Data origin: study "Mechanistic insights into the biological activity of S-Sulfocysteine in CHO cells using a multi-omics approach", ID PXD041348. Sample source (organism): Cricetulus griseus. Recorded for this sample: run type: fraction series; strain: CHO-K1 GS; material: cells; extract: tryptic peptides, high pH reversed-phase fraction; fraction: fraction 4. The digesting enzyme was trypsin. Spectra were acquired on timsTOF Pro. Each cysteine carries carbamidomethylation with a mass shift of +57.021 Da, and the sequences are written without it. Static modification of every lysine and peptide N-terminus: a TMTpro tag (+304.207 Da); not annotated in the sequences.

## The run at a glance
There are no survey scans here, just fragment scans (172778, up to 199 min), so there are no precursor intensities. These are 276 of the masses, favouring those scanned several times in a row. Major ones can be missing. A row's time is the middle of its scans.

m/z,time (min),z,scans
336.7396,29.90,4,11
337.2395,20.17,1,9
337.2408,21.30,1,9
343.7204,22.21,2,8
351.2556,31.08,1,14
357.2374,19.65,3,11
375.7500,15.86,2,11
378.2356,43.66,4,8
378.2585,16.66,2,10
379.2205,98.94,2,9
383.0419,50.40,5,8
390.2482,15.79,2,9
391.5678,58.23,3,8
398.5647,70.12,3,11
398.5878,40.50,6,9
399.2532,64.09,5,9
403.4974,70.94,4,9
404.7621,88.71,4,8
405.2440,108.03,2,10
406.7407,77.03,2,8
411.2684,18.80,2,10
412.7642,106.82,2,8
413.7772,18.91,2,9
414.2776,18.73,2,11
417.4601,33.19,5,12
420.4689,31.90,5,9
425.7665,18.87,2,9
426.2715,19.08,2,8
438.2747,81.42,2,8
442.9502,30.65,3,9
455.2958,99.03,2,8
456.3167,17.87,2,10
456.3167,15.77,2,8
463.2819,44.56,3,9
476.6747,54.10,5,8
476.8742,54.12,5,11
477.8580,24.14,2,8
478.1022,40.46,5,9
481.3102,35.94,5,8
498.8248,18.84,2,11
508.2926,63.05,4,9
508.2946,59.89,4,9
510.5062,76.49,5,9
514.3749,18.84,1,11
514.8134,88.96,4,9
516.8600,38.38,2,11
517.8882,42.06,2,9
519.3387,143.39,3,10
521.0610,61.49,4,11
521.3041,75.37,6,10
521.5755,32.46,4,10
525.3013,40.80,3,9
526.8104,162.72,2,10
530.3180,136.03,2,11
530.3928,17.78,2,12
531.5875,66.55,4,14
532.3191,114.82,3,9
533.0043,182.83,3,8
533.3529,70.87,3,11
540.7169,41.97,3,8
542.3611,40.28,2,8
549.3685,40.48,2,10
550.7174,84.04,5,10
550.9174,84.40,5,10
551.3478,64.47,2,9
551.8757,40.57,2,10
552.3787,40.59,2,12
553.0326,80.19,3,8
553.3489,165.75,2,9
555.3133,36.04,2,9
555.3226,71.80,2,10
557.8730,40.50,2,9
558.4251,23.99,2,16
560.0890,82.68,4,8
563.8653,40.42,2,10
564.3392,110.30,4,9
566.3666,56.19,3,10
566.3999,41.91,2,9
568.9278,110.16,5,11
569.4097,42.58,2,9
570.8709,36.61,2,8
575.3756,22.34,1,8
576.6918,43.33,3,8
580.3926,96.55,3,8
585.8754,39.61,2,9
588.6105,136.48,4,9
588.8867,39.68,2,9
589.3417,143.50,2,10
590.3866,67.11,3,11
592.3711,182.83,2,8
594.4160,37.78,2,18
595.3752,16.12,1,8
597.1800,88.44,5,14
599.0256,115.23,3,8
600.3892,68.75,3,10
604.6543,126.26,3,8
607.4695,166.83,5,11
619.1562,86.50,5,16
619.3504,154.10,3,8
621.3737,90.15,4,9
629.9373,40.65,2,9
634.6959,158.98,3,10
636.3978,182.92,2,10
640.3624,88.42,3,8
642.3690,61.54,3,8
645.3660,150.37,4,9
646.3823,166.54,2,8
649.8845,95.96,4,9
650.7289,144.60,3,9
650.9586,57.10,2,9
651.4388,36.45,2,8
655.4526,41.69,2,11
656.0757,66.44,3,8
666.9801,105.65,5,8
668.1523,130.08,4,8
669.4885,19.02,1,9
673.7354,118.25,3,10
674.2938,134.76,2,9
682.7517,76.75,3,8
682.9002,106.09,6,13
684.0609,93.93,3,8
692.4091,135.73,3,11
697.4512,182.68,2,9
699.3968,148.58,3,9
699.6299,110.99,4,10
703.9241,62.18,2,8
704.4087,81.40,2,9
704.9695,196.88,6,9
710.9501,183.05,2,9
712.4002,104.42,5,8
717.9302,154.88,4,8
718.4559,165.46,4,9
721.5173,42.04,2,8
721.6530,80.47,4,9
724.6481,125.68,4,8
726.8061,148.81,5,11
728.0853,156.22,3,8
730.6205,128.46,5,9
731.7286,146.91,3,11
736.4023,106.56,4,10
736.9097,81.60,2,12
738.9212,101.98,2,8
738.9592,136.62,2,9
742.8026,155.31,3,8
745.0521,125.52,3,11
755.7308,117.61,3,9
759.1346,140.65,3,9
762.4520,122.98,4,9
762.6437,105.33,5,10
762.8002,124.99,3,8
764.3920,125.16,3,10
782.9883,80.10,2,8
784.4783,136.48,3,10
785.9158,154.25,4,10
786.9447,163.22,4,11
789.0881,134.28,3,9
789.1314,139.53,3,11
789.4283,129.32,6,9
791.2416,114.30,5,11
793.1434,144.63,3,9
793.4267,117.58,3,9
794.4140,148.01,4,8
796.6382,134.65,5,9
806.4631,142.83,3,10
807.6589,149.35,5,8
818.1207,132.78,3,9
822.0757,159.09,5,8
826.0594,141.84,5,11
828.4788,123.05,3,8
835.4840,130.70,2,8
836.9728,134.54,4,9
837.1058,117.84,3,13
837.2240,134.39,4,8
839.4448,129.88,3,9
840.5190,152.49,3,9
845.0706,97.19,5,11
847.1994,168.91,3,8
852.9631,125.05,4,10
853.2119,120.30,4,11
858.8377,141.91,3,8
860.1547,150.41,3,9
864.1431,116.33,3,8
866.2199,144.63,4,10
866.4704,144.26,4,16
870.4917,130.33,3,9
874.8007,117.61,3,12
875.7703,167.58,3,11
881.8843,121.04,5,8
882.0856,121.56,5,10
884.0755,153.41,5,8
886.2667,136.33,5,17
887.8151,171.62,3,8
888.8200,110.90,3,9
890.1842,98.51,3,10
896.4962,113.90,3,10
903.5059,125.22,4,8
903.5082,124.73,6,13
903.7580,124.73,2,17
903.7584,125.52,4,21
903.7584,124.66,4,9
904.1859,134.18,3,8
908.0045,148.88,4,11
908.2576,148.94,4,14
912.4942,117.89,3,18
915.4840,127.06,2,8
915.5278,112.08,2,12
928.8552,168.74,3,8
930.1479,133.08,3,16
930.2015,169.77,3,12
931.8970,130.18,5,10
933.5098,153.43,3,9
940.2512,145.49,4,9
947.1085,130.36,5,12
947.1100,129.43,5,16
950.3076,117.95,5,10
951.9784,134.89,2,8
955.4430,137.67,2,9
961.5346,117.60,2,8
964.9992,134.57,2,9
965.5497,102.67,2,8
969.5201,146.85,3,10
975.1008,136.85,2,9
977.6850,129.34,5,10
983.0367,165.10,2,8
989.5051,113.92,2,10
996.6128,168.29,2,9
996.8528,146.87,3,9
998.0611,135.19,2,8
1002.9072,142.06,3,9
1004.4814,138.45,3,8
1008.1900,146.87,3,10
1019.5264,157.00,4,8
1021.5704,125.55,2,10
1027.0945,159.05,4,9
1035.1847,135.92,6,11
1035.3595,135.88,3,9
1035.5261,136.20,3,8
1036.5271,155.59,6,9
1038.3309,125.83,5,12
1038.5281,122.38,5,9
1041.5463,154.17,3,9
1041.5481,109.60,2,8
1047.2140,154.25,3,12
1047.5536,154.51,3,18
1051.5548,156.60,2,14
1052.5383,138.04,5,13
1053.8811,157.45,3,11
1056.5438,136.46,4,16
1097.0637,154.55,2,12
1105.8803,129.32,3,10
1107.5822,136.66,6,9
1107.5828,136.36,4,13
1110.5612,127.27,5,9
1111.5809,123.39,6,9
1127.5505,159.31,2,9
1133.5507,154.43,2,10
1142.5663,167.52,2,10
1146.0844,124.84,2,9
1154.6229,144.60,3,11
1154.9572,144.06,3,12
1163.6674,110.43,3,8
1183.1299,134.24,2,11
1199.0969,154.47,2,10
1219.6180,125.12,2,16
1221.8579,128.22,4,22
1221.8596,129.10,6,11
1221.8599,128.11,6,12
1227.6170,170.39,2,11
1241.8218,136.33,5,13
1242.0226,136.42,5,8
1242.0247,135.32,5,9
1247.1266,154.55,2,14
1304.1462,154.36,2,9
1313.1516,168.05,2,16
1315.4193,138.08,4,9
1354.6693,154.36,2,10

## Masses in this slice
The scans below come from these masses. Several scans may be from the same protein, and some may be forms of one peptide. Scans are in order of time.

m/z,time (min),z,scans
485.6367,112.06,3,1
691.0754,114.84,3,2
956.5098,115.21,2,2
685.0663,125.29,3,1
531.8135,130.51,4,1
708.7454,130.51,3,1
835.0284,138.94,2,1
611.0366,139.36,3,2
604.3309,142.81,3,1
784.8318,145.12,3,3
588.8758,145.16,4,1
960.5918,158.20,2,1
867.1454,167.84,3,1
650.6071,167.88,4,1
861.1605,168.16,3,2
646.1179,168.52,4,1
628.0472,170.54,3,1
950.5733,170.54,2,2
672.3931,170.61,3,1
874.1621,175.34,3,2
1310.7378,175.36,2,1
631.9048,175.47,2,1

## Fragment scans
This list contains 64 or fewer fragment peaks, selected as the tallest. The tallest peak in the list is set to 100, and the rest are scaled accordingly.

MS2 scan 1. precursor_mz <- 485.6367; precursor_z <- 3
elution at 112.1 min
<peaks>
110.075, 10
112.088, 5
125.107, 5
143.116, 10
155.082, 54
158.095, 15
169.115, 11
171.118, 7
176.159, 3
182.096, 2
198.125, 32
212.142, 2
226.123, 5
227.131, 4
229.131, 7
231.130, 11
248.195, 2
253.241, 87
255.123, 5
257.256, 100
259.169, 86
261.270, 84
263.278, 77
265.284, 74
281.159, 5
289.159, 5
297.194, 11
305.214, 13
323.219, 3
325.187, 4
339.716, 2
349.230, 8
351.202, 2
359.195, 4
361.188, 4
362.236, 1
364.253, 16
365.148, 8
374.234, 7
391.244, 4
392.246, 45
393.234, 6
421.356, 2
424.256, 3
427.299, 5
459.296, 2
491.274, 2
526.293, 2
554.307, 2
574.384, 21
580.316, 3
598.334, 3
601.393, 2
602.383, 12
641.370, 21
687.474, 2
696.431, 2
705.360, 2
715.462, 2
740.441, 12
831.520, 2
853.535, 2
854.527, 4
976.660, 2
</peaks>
Possible peptides: not identified

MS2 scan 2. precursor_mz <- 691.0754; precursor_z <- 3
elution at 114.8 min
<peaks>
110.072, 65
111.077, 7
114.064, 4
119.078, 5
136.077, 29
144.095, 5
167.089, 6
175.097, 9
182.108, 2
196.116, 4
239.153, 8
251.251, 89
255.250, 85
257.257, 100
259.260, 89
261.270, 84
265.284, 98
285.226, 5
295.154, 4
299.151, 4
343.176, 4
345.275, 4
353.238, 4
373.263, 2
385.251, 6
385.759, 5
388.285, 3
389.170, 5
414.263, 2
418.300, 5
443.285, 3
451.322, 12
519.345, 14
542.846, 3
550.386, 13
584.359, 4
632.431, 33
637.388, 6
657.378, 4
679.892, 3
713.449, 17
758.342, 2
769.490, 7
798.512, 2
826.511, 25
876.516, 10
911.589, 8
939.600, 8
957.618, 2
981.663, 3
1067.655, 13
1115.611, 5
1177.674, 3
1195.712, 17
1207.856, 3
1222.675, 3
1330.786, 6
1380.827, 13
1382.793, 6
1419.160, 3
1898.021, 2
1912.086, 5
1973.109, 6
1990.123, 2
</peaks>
Possible peptides:
- LTLHGLQQYYVK (very strong, 99%)
Fragment assignments: imm. H = 110.072 | imm. H isotope = 111.077 | imm. Y = 136.077 | b4^2 = 385.251 | b1 = 418.300 | y1 = 451.322 | b2 = 519.345 | y2 = 550.386 | b3 = 632.431 | b9^2 = 679.892 | y3 = 713.449 | b4 = 769.490 | a5 = 798.512 | b5 = 826.511 | y4 = 876.516 | b6 = 939.600 | b7 = 1067.655 | y6-NH3 = 1115.611 | b8 = 1195.712

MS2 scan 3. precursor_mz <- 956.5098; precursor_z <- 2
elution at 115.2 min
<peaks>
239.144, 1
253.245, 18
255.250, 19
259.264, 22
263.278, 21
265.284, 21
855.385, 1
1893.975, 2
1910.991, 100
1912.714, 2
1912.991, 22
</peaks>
Possible peptides:
- QCMMFSATLSK (weak, 60%)
Fragment assignments: b4 = 855.385

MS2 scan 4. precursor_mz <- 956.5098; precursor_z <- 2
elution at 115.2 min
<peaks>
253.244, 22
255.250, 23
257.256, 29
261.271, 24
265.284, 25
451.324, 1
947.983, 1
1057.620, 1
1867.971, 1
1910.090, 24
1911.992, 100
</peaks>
Possible peptides:
- QCMMFSATLSK (weak, 60%)
Fragment assignments: y1 = 451.324 | precursor-NH3^2 = 947.983 | y7 = 1057.620 | precursor = 1911.992

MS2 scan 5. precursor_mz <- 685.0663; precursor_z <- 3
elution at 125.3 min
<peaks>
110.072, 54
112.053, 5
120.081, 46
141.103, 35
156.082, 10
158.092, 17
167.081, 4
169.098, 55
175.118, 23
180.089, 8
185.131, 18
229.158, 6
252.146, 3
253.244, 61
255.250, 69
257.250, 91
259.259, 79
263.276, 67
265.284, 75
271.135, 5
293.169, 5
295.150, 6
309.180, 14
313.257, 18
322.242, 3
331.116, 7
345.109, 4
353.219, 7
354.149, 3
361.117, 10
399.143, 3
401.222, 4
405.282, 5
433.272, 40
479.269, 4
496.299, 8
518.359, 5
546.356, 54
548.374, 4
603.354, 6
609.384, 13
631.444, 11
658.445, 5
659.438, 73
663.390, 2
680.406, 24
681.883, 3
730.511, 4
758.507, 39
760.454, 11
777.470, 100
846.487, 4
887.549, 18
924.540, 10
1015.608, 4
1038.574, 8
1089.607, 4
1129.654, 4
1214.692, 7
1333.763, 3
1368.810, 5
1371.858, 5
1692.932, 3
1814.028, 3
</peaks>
Possible peptides:
- QLLVEQNFPAIAIHR (very strong, 99%)
Fragment assignments: imm. H = 110.072 | imm. F = 120.081 | internal PA-CO = 141.103 | y1-NH3 = 158.092 | internal PA = 169.098 | y1 = 175.118 | y2-NH3 = 295.150 | internal PAIA = 353.219 | b1 = 433.272 | y4-NH3 = 479.269 | y4 = 496.299 | a2 = 518.359 | b2 = 546.356 | y5 = 609.384 | a3 = 631.444 | b3 = 659.438 | y6-NH3 = 663.390 | a4 = 730.511 | b4 = 758.507 | y7 = 777.470 | b5 = 887.549 | y8 = 924.540 | b6 = 1015.608 | y9 = 1038.574 | b7 = 1129.654

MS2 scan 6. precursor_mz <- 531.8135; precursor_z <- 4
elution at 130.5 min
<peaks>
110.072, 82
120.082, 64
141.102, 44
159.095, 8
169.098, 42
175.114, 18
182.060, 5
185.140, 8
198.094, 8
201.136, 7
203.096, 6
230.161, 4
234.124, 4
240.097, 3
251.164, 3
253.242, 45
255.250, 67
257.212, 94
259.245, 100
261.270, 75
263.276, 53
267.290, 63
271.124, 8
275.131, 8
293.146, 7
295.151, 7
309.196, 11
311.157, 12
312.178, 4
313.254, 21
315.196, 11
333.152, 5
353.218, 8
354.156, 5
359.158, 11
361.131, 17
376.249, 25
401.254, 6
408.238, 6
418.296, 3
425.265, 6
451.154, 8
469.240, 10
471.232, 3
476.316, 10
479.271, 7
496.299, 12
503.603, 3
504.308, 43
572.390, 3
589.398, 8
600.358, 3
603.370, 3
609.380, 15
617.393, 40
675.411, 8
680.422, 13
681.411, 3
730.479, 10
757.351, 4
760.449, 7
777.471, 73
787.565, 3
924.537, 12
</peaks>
Compared with scan 5, this peptide measures about 71.05 Da heavier. The peaks in common include that scan's y4, y5, y7 and y8. Shifted by that mass: that scan's b1 to 504.308 (b2 here), b2 to 617.393 (b3 here), b3 to 730.479 (b4 here).
Possible peptides:
- AQLLVEQNFPAIAIHR (very strong, 99%)
Fragment assignments: imm. H = 110.072 | imm. F = 120.082 | y2-NH3 = 295.151 | y2 = 312.178 | internal PAIA = 353.218 | b1 = 376.249 | y3-NH3 = 408.238 | y3 = 425.265 | a2 = 476.316 | y4-NH3 = 479.271 | y4 = 496.299 | b2 = 504.308 | a3 = 589.398 | b3-NH3 = 600.358 | y5 = 609.380 | b3 = 617.393 | y6 = 680.422 | b4 = 730.479 | y7-NH3 = 760.449 | y7 = 777.471 | y8 = 924.537

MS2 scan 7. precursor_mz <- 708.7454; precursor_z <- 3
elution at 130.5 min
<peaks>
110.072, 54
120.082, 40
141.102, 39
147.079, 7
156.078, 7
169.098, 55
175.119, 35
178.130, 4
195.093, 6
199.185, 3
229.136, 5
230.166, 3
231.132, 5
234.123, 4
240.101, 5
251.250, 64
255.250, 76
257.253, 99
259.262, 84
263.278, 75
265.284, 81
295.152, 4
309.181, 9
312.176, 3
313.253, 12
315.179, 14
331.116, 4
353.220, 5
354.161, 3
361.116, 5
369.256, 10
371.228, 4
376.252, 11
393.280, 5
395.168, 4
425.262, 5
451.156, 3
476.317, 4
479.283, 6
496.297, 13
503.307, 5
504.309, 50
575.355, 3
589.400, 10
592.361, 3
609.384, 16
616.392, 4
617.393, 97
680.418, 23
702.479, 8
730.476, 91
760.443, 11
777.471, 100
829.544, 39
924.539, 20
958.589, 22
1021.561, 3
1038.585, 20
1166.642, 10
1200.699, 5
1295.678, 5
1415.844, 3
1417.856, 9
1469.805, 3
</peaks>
Same neutral mass as scan 6, at another charge and at about the same time. The peaks in common include scan 6's b4, y2, y3, y4, y5, y6, y7 and y8.
Possible peptides:
- AQLLVEQNFPAIAIHR (very strong, 99%)
Fragment assignments: imm. H = 110.072 | imm. F = 120.082 | internal PA-CO = 141.102 | internal PA = 169.098 | y1 = 175.119 | y2-NH3 = 295.152 | y2 = 312.176 | internal PAIA = 353.220 | b1 = 376.252 | y3 = 425.262 | a2 = 476.317 | y4 = 496.297 | b2 = 504.309 | a3 = 589.400 | y5-NH3 = 592.361 | y5 = 609.384 | b3 = 617.393 | y6 = 680.418 | a4 = 702.479 | b4 = 730.476 | y7-NH3 = 760.443 | y7 = 777.471 | b5 = 829.544 | y8 = 924.539 | b6 = 958.589 | y9-NH3 = 1021.561 | y9 = 1038.585 | y10 = 1166.642 | b8 = 1200.699 | y11 = 1295.678

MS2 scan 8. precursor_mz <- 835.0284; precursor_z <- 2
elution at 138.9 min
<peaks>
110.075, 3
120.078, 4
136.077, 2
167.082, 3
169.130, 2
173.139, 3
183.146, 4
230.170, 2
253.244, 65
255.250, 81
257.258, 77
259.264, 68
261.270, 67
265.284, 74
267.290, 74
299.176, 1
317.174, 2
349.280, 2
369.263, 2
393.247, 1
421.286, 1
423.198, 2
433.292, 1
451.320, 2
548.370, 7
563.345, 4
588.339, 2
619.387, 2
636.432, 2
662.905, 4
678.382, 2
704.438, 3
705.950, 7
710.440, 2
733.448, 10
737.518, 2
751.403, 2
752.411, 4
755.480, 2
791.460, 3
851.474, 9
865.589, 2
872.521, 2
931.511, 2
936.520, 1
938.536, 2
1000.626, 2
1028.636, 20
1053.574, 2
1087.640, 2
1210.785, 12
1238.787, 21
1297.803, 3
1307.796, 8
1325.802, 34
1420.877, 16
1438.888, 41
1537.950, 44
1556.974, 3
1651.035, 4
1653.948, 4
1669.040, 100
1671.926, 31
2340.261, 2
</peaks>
Possible peptides:
- KQYPISLVL (very strong, 99%)
Fragment assignments: imm. Y = 136.077 | b4^2 = 563.345 | b1 = 737.518 | b2 = 865.589 | a3 = 1000.626 | b3 = 1028.636 | a5 = 1210.785 | b5 = 1238.787 | a6 = 1297.803 | b6-H2O = 1307.796 | b6 = 1325.802 | b7-H2O = 1420.877 | b7 = 1438.888 | b8 = 1537.950 | precursor = 1669.040

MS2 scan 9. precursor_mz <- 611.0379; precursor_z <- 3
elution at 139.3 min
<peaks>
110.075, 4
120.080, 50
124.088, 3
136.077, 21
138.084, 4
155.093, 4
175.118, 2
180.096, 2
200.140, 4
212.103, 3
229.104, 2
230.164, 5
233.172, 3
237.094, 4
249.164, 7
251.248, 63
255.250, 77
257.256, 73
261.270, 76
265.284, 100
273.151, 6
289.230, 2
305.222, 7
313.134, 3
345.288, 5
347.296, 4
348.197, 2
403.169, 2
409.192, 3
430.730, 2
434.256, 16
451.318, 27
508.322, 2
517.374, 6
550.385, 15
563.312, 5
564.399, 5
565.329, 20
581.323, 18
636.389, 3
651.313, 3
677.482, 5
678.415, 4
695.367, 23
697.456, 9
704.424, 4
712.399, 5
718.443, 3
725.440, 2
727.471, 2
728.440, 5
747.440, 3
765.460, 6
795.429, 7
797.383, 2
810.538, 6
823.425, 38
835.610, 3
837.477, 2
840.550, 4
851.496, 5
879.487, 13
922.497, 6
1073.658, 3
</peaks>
Possible peptides:
- EFNQVVIFVK (very strong, 99%)
Fragment assignments: imm. F = 120.080 | b1 = 434.256 | y1 = 451.318 | y2 = 550.385 | b2-H2O = 563.312 | b2 = 581.323 | b3 = 695.367 | y3 = 697.456 | a4 = 795.429 | y4 = 810.538 | b4 = 823.425 | b5 = 922.497

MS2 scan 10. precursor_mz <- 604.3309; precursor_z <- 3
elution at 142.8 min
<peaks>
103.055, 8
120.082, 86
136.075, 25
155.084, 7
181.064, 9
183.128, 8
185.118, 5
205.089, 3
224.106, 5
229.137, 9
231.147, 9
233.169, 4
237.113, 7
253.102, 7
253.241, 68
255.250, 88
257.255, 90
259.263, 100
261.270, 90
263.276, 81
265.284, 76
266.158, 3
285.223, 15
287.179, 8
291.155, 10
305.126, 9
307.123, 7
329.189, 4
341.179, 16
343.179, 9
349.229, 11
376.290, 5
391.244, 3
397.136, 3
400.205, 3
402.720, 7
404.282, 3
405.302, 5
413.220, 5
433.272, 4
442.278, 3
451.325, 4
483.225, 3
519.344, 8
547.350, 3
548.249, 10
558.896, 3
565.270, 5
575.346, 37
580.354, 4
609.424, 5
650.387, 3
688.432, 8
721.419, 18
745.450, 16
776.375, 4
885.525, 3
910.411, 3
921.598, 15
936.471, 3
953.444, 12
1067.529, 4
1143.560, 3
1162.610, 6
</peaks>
Possible peptides:
- VGNLGLAT[-18.0106]SFFNER (very weak, 25%)
- VGNLGLATS[-18.0106]FFNER (very weak, 15%)
These differ only in where the modification sits.
Fragment assignments, assuming the first: imm. F = 120.082 | a1 = 376.290 | b1 = 404.282 | a3 = 547.350 | y4-NH3 = 548.249 | y4 = 565.270 | b3 = 575.346 | b4 = 688.432 | b5 = 745.450 | y8 = 953.444

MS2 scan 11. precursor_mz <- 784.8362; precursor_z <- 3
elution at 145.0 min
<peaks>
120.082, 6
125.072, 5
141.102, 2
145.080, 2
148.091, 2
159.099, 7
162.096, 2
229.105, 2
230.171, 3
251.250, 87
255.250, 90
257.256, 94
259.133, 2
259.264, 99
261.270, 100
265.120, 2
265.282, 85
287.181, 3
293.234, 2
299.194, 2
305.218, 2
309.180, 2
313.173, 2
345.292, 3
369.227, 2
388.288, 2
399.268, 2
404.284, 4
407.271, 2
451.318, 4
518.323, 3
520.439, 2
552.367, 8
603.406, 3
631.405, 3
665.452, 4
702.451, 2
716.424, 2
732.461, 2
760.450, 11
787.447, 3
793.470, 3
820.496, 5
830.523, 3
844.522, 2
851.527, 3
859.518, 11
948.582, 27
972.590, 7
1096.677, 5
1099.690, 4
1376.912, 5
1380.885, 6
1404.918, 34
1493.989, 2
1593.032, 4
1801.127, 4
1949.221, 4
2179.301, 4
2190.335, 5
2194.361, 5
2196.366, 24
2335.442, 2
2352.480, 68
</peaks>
Possible peptides:
- VNLEVIKPWITK (very strong, 99%)
Fragment assignments: b1 = 404.284 | y1 = 451.318 | b2 = 518.323 | y2 = 552.367 | a3 = 603.406 | b3 = 631.405 | y3 = 665.452 | a4 = 732.461 | b4 = 760.450 | b9^2 = 844.522 | y4 = 851.527 | b5 = 859.518 | y5 = 948.582 | b6 = 972.590 | a7 = 1376.912 | y6 = 1380.885 | b7 = 1404.918 | y7 = 1493.989 | y8 = 1593.032 | b10 = 1801.127 | y11 = 1949.221 | precursor = 2352.480

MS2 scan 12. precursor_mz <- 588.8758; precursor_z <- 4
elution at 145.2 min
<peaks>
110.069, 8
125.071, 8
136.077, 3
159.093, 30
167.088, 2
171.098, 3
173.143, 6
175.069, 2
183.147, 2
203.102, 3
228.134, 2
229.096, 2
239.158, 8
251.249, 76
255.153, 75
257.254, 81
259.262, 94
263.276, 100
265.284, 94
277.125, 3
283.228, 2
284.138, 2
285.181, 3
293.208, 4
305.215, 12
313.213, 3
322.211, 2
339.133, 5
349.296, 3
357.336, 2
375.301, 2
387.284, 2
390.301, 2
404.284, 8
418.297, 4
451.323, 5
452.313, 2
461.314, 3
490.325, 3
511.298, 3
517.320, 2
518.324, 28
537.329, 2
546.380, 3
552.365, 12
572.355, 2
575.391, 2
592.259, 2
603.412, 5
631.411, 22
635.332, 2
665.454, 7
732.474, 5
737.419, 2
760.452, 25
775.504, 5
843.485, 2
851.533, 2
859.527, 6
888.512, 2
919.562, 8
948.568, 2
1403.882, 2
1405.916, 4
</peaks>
Same neutral mass as scan 11, in a different charge state and at about the same time. Shared peaks include that scan's b3, b4, b5, y1, y2, y3, y4 and y5.
Possible peptides:
- VNLEVIKPWITK (very strong, 99%)
Fragment assignments: imm. W = 159.093 | intact tag = 305.215 | b1 = 404.284 | y1 = 451.323 | a2 = 490.325 | b2 = 518.324 | y2 = 552.365 | a3 = 603.412 | b3 = 631.411 | y3 = 665.454 | b4 = 760.452 | y4 = 851.533 | b5 = 859.527 | y5 = 948.568

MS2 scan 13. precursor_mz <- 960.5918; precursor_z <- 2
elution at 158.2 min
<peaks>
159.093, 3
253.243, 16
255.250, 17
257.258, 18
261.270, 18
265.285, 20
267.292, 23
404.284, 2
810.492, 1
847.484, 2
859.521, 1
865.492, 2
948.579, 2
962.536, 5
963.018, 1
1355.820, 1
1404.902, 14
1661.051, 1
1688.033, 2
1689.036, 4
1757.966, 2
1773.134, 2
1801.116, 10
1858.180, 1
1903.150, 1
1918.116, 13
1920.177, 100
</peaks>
Relative to scan 11, the neutral mass is about 432.32 Da lighter. The peaks in common include that scan's b1, b5, b7 and b10. Moved by the same mass: scan 11's y6 to 948.579 (y5 here).
Possible peptides:
- VNLEVIKPWIT (strong, 90%)
Fragment assignments: imm. W = 159.093 | b1 = 404.284 | b5 = 859.521 | y5 = 948.579 | b7 = 1404.902 | b9 = 1688.033 | b9 isotope = 1689.036 | b10 = 1801.116 | precursor = 1920.177

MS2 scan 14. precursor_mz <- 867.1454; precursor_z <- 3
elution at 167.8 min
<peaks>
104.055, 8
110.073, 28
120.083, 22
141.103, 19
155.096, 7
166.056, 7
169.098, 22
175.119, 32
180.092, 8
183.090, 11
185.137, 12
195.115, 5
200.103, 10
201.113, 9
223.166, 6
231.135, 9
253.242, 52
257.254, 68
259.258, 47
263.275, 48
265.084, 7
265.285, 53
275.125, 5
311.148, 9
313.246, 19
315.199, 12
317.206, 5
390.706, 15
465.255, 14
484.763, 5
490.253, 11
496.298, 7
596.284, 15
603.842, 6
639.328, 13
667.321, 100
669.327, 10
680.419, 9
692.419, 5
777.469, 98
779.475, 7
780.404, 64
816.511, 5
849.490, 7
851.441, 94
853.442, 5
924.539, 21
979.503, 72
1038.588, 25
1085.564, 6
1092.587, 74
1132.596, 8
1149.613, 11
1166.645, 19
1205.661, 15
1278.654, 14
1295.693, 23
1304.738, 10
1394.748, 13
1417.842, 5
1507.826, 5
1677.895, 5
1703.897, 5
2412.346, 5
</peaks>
Compared with scan 6, the neutral mass is about 475.19 Da heavier. The peaks in common include that scan's y4, y6, y7 and y8. Moved by the same mass: that scan's b1 to 851.441 (b5 here), b2 to 979.503 (b6 here), b3 to 1092.587 (b7 here), b4 to 1205.661 (b8 here).
Possible peptides:
- CMALAQLLVEQNFPAIAIHR (very strong, 99%)
Fragment assignments: imm. M = 104.055 | imm. H = 110.073 | imm. F = 120.083 | internal PA-CO = 141.103 | internal PA = 169.098 | y1 = 175.119 | internal AQ = 200.103 | y4 = 496.298 | b2 = 596.284 | a3 = 639.328 | b3 = 667.321 | y6 = 680.419 | y7 = 777.469 | b4 = 780.404 | b5 = 851.441 | y8 = 924.539 | b6 = 979.503 | y9 = 1038.588 | b7 = 1092.587 | y10-NH3 = 1149.613 | y10 = 1166.645 | b8 = 1205.661 | y11-NH3 = 1278.654 | y11 = 1295.693 | b9 = 1304.738 | y12 = 1394.748 | y13 = 1507.826

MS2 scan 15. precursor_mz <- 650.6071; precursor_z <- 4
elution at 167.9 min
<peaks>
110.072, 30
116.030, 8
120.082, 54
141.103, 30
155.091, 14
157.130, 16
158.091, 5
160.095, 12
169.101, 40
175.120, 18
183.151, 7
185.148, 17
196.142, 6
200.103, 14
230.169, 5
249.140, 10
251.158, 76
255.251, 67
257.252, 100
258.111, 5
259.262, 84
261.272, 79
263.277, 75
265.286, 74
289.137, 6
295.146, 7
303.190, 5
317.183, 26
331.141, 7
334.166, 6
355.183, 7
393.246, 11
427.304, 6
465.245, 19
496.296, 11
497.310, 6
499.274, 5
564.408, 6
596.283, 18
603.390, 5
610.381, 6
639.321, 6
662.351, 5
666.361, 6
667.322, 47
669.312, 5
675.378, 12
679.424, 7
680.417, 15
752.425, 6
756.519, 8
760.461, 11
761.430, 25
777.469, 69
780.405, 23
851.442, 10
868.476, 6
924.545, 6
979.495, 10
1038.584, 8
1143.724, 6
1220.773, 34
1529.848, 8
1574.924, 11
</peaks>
Same neutral mass as scan 14, in a different charge state and at about the same time. Recurring here: that scan's b5, b6, y1, y4, y6, y7, y8 and y9.
Possible peptides:
- CMALAQLLVEQNFPAIAIHR (very strong, 99%)
Fragment assignments: imm. H = 110.072 | imm. F = 120.082 | y1-NH3 = 158.091 | y1 = 175.120 | y2-NH3 = 295.146 | b1 = 465.245 | y4 = 496.296 | b2 = 596.283 | a3 = 639.321 | b3 = 667.322 | y6 = 680.417 | y7 = 777.469 | b4 = 780.405 | b5 = 851.442 | y8 = 924.545 | b6 = 979.495 | y9 = 1038.584

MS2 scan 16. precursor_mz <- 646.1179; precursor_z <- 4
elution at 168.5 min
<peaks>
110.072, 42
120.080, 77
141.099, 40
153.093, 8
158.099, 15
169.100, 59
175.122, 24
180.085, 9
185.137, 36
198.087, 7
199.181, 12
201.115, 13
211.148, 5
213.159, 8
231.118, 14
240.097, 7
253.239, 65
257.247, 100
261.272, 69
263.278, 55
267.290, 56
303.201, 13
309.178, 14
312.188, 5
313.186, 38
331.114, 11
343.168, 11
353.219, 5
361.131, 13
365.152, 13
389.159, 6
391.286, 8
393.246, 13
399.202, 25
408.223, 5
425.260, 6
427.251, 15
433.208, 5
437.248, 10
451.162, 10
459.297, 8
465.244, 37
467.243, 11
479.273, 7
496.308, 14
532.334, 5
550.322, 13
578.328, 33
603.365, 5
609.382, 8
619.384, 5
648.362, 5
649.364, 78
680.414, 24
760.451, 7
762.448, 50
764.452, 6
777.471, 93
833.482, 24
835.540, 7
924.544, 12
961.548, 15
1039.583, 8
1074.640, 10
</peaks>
Relative to scan 6, this peptide measures about 457.22 Da heavier. Shared peaks include scan 6's y3, y4, y5, y6, y7 and y8. Shifted by that mass: that scan's b1 to 833.482 (b5 here).
Possible peptides:
- CIALAQLLVEQNFPAIAIHR (very strong, 99%)
Fragment assignments: imm. H = 110.072 | imm. F = 120.080 | y1 = 175.122 | internal LAQ = 313.186 | internal PAIA = 353.219 | y3 = 425.260 | a1 = 437.248 | b1 = 465.244 | y4-NH3 = 479.273 | y4 = 496.308 | b2 = 578.328 | y5 = 609.382 | b3 = 649.364 | y6 = 680.414 | y7-NH3 = 760.451 | b4 = 762.448 | y7 = 777.471 | b5 = 833.482 | y8 = 924.544 | b6 = 961.548 | b7 = 1074.640

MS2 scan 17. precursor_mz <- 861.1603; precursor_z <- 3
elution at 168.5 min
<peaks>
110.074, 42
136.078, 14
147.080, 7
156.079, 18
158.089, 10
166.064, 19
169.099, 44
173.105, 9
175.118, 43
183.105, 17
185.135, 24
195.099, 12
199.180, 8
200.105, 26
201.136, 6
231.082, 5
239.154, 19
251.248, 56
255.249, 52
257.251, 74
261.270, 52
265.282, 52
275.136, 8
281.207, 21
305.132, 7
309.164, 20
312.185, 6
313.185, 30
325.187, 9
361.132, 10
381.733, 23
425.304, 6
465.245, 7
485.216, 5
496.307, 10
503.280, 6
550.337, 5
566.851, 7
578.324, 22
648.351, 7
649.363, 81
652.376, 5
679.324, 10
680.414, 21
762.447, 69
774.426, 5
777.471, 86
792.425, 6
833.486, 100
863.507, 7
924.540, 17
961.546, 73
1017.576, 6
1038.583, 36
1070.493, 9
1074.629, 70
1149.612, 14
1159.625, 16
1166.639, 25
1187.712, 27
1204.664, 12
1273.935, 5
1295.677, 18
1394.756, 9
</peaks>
Same neutral mass as scan 16, at another charge and at about the same time. Recurring here: that scan's b4, b5, b6, b7, y1, y6, y7 and y8.
Possible peptides:
- CIALAQLLVEQNFPAIAIHR (very strong, 99%)
Fragment assignments: imm. H = 110.074 | y1 = 175.118 | internal LAQ = 313.185 | b1 = 465.245 | a2 = 550.337 | b2 = 578.324 | y11^2 = 648.351 | b3 = 649.363 | y6 = 680.414 | b4 = 762.447 | y7 = 777.471 | b5 = 833.486 | y8 = 924.540 | b6 = 961.546 | y9 = 1038.583 | b7 = 1074.629 | y10-NH3 = 1149.612 | y10 = 1166.639 | b8 = 1187.712 | y11 = 1295.677 | y12 = 1394.756

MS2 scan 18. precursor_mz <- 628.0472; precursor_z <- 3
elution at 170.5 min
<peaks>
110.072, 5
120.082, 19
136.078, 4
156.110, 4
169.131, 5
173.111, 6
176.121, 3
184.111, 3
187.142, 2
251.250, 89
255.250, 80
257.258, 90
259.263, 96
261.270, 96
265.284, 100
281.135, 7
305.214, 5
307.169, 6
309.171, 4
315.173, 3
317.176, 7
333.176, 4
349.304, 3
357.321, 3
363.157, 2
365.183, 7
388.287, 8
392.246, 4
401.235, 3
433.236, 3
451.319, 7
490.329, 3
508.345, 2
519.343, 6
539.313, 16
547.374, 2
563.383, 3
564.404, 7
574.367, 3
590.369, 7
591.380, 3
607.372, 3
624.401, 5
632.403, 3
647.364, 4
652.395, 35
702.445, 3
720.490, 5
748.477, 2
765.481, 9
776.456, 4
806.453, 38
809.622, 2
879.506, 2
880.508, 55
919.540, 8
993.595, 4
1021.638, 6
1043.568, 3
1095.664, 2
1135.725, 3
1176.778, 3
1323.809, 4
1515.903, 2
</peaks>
Possible peptides:
- SFLLDLLNAT[-18.0106]GK (strong, 85%)
Fragment assignments: imm. F = 120.082 | intact tag = 305.214 | b1 = 392.246 | y1 = 451.319 | y2-H2O = 490.329 | y2 = 508.345 | b2 = 539.313 | y3 = 591.380 | a3 = 624.401 | b3 = 652.395 | b4 = 765.481 | y5 = 776.456 | b5 = 880.508 | b6 = 993.595

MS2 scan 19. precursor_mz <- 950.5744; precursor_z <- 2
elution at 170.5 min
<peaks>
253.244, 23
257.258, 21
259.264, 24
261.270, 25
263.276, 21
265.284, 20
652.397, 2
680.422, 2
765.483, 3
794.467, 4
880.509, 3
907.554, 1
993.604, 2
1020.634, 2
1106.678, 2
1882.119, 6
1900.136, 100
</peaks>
Compared with scan 18, the neutral mass is about 18.01 Da heavier. The peaks in common include that scan's b3, b4, b5 and b6. Shifted by that mass: that scan's y5 to 794.467.
Possible peptides:
- SFLLDLLNATGK (strong, 90%)
Fragment assignments: b3 = 652.397 | y4 = 680.422 | b4 = 765.483 | y5 = 794.467 | b5 = 880.509 | y6 = 907.554 | b6 = 993.604 | y7 = 1020.634 | b7 = 1106.678 | precursor = 1900.136

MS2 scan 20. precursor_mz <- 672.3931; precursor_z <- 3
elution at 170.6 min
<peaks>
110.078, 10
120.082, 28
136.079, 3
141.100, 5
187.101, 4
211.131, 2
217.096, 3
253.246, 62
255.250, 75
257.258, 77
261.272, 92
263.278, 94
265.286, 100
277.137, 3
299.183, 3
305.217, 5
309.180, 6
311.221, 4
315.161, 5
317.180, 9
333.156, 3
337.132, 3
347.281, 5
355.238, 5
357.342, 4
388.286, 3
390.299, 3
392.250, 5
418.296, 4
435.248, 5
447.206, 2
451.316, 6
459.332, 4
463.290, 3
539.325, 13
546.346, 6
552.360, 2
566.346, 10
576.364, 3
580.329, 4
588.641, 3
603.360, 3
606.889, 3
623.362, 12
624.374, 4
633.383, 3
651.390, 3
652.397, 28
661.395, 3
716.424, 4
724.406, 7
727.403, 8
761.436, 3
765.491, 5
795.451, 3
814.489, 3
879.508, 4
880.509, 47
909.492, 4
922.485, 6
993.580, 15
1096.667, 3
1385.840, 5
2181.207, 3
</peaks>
Compared with scan 19, the neutral mass is about 115.02 Da heavier. Recurring here: scan 19's b3, b4 and b5. Shifted by that mass: that scan's y4 to 795.451 (y5 here), y5 to 909.492 (y6 here).
Possible peptides:
- SFLLDLLNATGKD (very strong, 99%)
Fragment assignments: imm. F = 120.082 | b1 = 392.250 | b2 = 539.325 | y2 = 566.346 | y3 = 623.362 | b3 = 652.397 | y4 = 724.406 | b4 = 765.491 | y5 = 795.451 | b5 = 880.509 | y6 = 909.492 | b6 = 993.580

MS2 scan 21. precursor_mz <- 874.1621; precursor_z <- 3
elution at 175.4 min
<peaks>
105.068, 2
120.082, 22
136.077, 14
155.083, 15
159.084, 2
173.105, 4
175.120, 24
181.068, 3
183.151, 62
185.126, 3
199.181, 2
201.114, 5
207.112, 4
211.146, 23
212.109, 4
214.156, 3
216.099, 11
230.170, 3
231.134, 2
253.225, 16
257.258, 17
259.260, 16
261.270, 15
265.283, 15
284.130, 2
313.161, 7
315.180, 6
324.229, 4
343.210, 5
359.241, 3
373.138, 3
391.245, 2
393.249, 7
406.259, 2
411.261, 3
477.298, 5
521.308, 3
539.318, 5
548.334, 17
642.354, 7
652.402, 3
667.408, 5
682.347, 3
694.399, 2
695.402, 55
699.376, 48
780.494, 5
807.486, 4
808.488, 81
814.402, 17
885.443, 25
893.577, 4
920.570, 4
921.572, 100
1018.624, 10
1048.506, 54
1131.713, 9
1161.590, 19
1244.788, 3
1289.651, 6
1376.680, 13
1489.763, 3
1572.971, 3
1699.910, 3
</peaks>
Possible peptides:
- TAAFLLPILSQIYADGPGEALR (very strong, 99%)
Fragment assignments: imm. F = 120.082 | imm. Y = 136.077 | internal GP = 155.083 | y1 = 175.120 | internal LP-CO = 183.151 | internal LP = 211.146 | internal SQ = 216.099 | internal LLP = 324.229 | y3 = 359.241 | b1 = 406.259 | internal PILS = 411.261 | b2 = 477.298 | internal PILSQ = 539.318 | b3 = 548.334 | y6 = 642.354 | internal PILSQI = 652.402 | a4 = 667.408 | y7-NH3 = 682.347 | b4 = 695.402 | y7 = 699.376 | a5 = 780.494 | b5 = 808.488 | y8 = 814.402 | y9 = 885.443 | a6 = 893.577 | b6 = 921.572 | b7 = 1018.624 | y10 = 1048.506 | b8 = 1131.713 | y11 = 1161.590 | b9 = 1244.788 | y12 = 1289.651 | y13 = 1376.680 | y14 = 1489.763 | b12 = 1572.971 | y16 = 1699.910

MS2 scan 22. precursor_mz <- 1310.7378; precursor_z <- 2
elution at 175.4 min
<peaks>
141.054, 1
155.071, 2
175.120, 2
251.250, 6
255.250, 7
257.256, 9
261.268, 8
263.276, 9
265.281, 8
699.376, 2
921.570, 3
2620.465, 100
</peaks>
Same neutral mass as scan 21, at another charge and at about the same time. Recurring here: scan 21's b6, y1 and y7.
Possible peptides:
- TAAFLLPILSQIYADGPGEALR (weak, 60%)
Fragment assignments: y1 = 175.120 | y7 = 699.376 | b6 = 921.570 | precursor = 2620.465

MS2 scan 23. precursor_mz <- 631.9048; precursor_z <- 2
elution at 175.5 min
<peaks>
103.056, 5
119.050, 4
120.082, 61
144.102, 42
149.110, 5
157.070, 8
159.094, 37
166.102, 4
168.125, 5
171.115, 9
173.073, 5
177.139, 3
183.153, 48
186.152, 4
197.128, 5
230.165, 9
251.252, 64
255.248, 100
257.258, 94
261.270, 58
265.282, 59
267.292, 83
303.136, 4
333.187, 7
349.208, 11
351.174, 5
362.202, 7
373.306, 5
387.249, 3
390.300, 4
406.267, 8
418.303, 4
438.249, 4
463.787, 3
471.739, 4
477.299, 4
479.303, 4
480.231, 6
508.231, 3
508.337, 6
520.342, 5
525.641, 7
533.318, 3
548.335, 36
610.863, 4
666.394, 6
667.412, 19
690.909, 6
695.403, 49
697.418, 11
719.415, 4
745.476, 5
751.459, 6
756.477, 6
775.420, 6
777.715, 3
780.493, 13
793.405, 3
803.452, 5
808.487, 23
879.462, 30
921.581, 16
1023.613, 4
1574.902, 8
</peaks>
Relative to scan 21, this peptide measures about 1357.67 Da lighter. Recurring here: that scan's b2, b3, b4 and b5.
Possible peptides:
- TAAFLLPIL (moderate, 80%)
Fragment assignments: imm. F = 120.082 | b2 = 477.299 | a3 = 520.342 | b3 = 548.335 | a4 = 667.412 | b4 = 695.403 | a5 = 780.493 | b5 = 808.487

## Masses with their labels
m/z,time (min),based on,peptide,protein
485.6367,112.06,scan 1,no label,-
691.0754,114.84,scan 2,LTLHGLQQYYVK,RNA helicase (A0A061IEQ4)
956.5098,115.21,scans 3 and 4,QCMMFSATLSK (uncertain),"RNA helicase (A0A061IEQ4), if the peptide is right"
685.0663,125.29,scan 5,QLLVEQNFPAIAIHR,RNA helicase (A0A061IEQ4)
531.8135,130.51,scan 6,AQLLVEQNFPAIAIHR,RNA helicase (A0A061IEQ4)
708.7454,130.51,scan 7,AQLLVEQNFPAIAIHR,RNA helicase (A0A061IEQ4)
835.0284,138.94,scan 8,KQYPISLVL,Ddx3x
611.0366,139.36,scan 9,EFNQVVIFVK,RNA helicase (A0A061IEQ4)
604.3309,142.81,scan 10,VGNLGLAT[-18.0106]SFFNER (only a guess),"Ddx3x, if the peptide is right"
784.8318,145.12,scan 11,VNLEVIKPWITK,Srrm1
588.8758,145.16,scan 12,VNLEVIKPWITK,Srrm1
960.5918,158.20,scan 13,VNLEVIKPWIT,Srrm1
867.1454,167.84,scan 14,CMALAQLLVEQNFPAIAIHR,RNA helicase (A0A061IEQ4)
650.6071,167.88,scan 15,CMALAQLLVEQNFPAIAIHR,RNA helicase (A0A061IEQ4)
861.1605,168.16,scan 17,CIALAQLLVEQNFPAIAIHR,a variant or close relative of RNA helicase (A0A061IEQ4)
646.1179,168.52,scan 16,CIALAQLLVEQNFPAIAIHR,a variant or close relative of RNA helicase (A0A061IEQ4)
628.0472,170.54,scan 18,SFLLDLLNAT[-18.0106]GK,Ddx3x
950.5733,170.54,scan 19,SFLLDLLNATGK,Ddx3x
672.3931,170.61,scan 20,SFLLDLLNATGKD,Ddx3x
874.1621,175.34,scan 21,TAAFLLPILSQIYADGPGEALR,Ddx3x
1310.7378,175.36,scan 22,TAAFLLPILSQIYADGPGEALR (uncertain),"Ddx3x, if the peptide is right"
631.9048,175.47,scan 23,TAAFLLPIL (uncertain),"Ddx3x, if the peptide is right"

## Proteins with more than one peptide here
- Scans 2, 5, 6, 7, 9, 14, 15, 16 and 17: 6 peptides of RNA helicase (H671_3g9859, A0A061IEQ4) or of its close relatives. Scans 3 and 4 may belong here too.
- Scans 8, 18, 19, 20 and 21: 4 peptides of RNA helicase (Ddx3x, G3GSH5). These scans cover residues 231-252, 264-272 and 429-441 of its 662 residues. Scans 10, 22 and 23 may belong here too.
- Scans 11, 12 and 13: 2 peptides of Serine/arginine repetitive matrix protein 1 (Srrm1, A0A8C2M3Y0). These scans cover residues 38-49 of its 934 residues.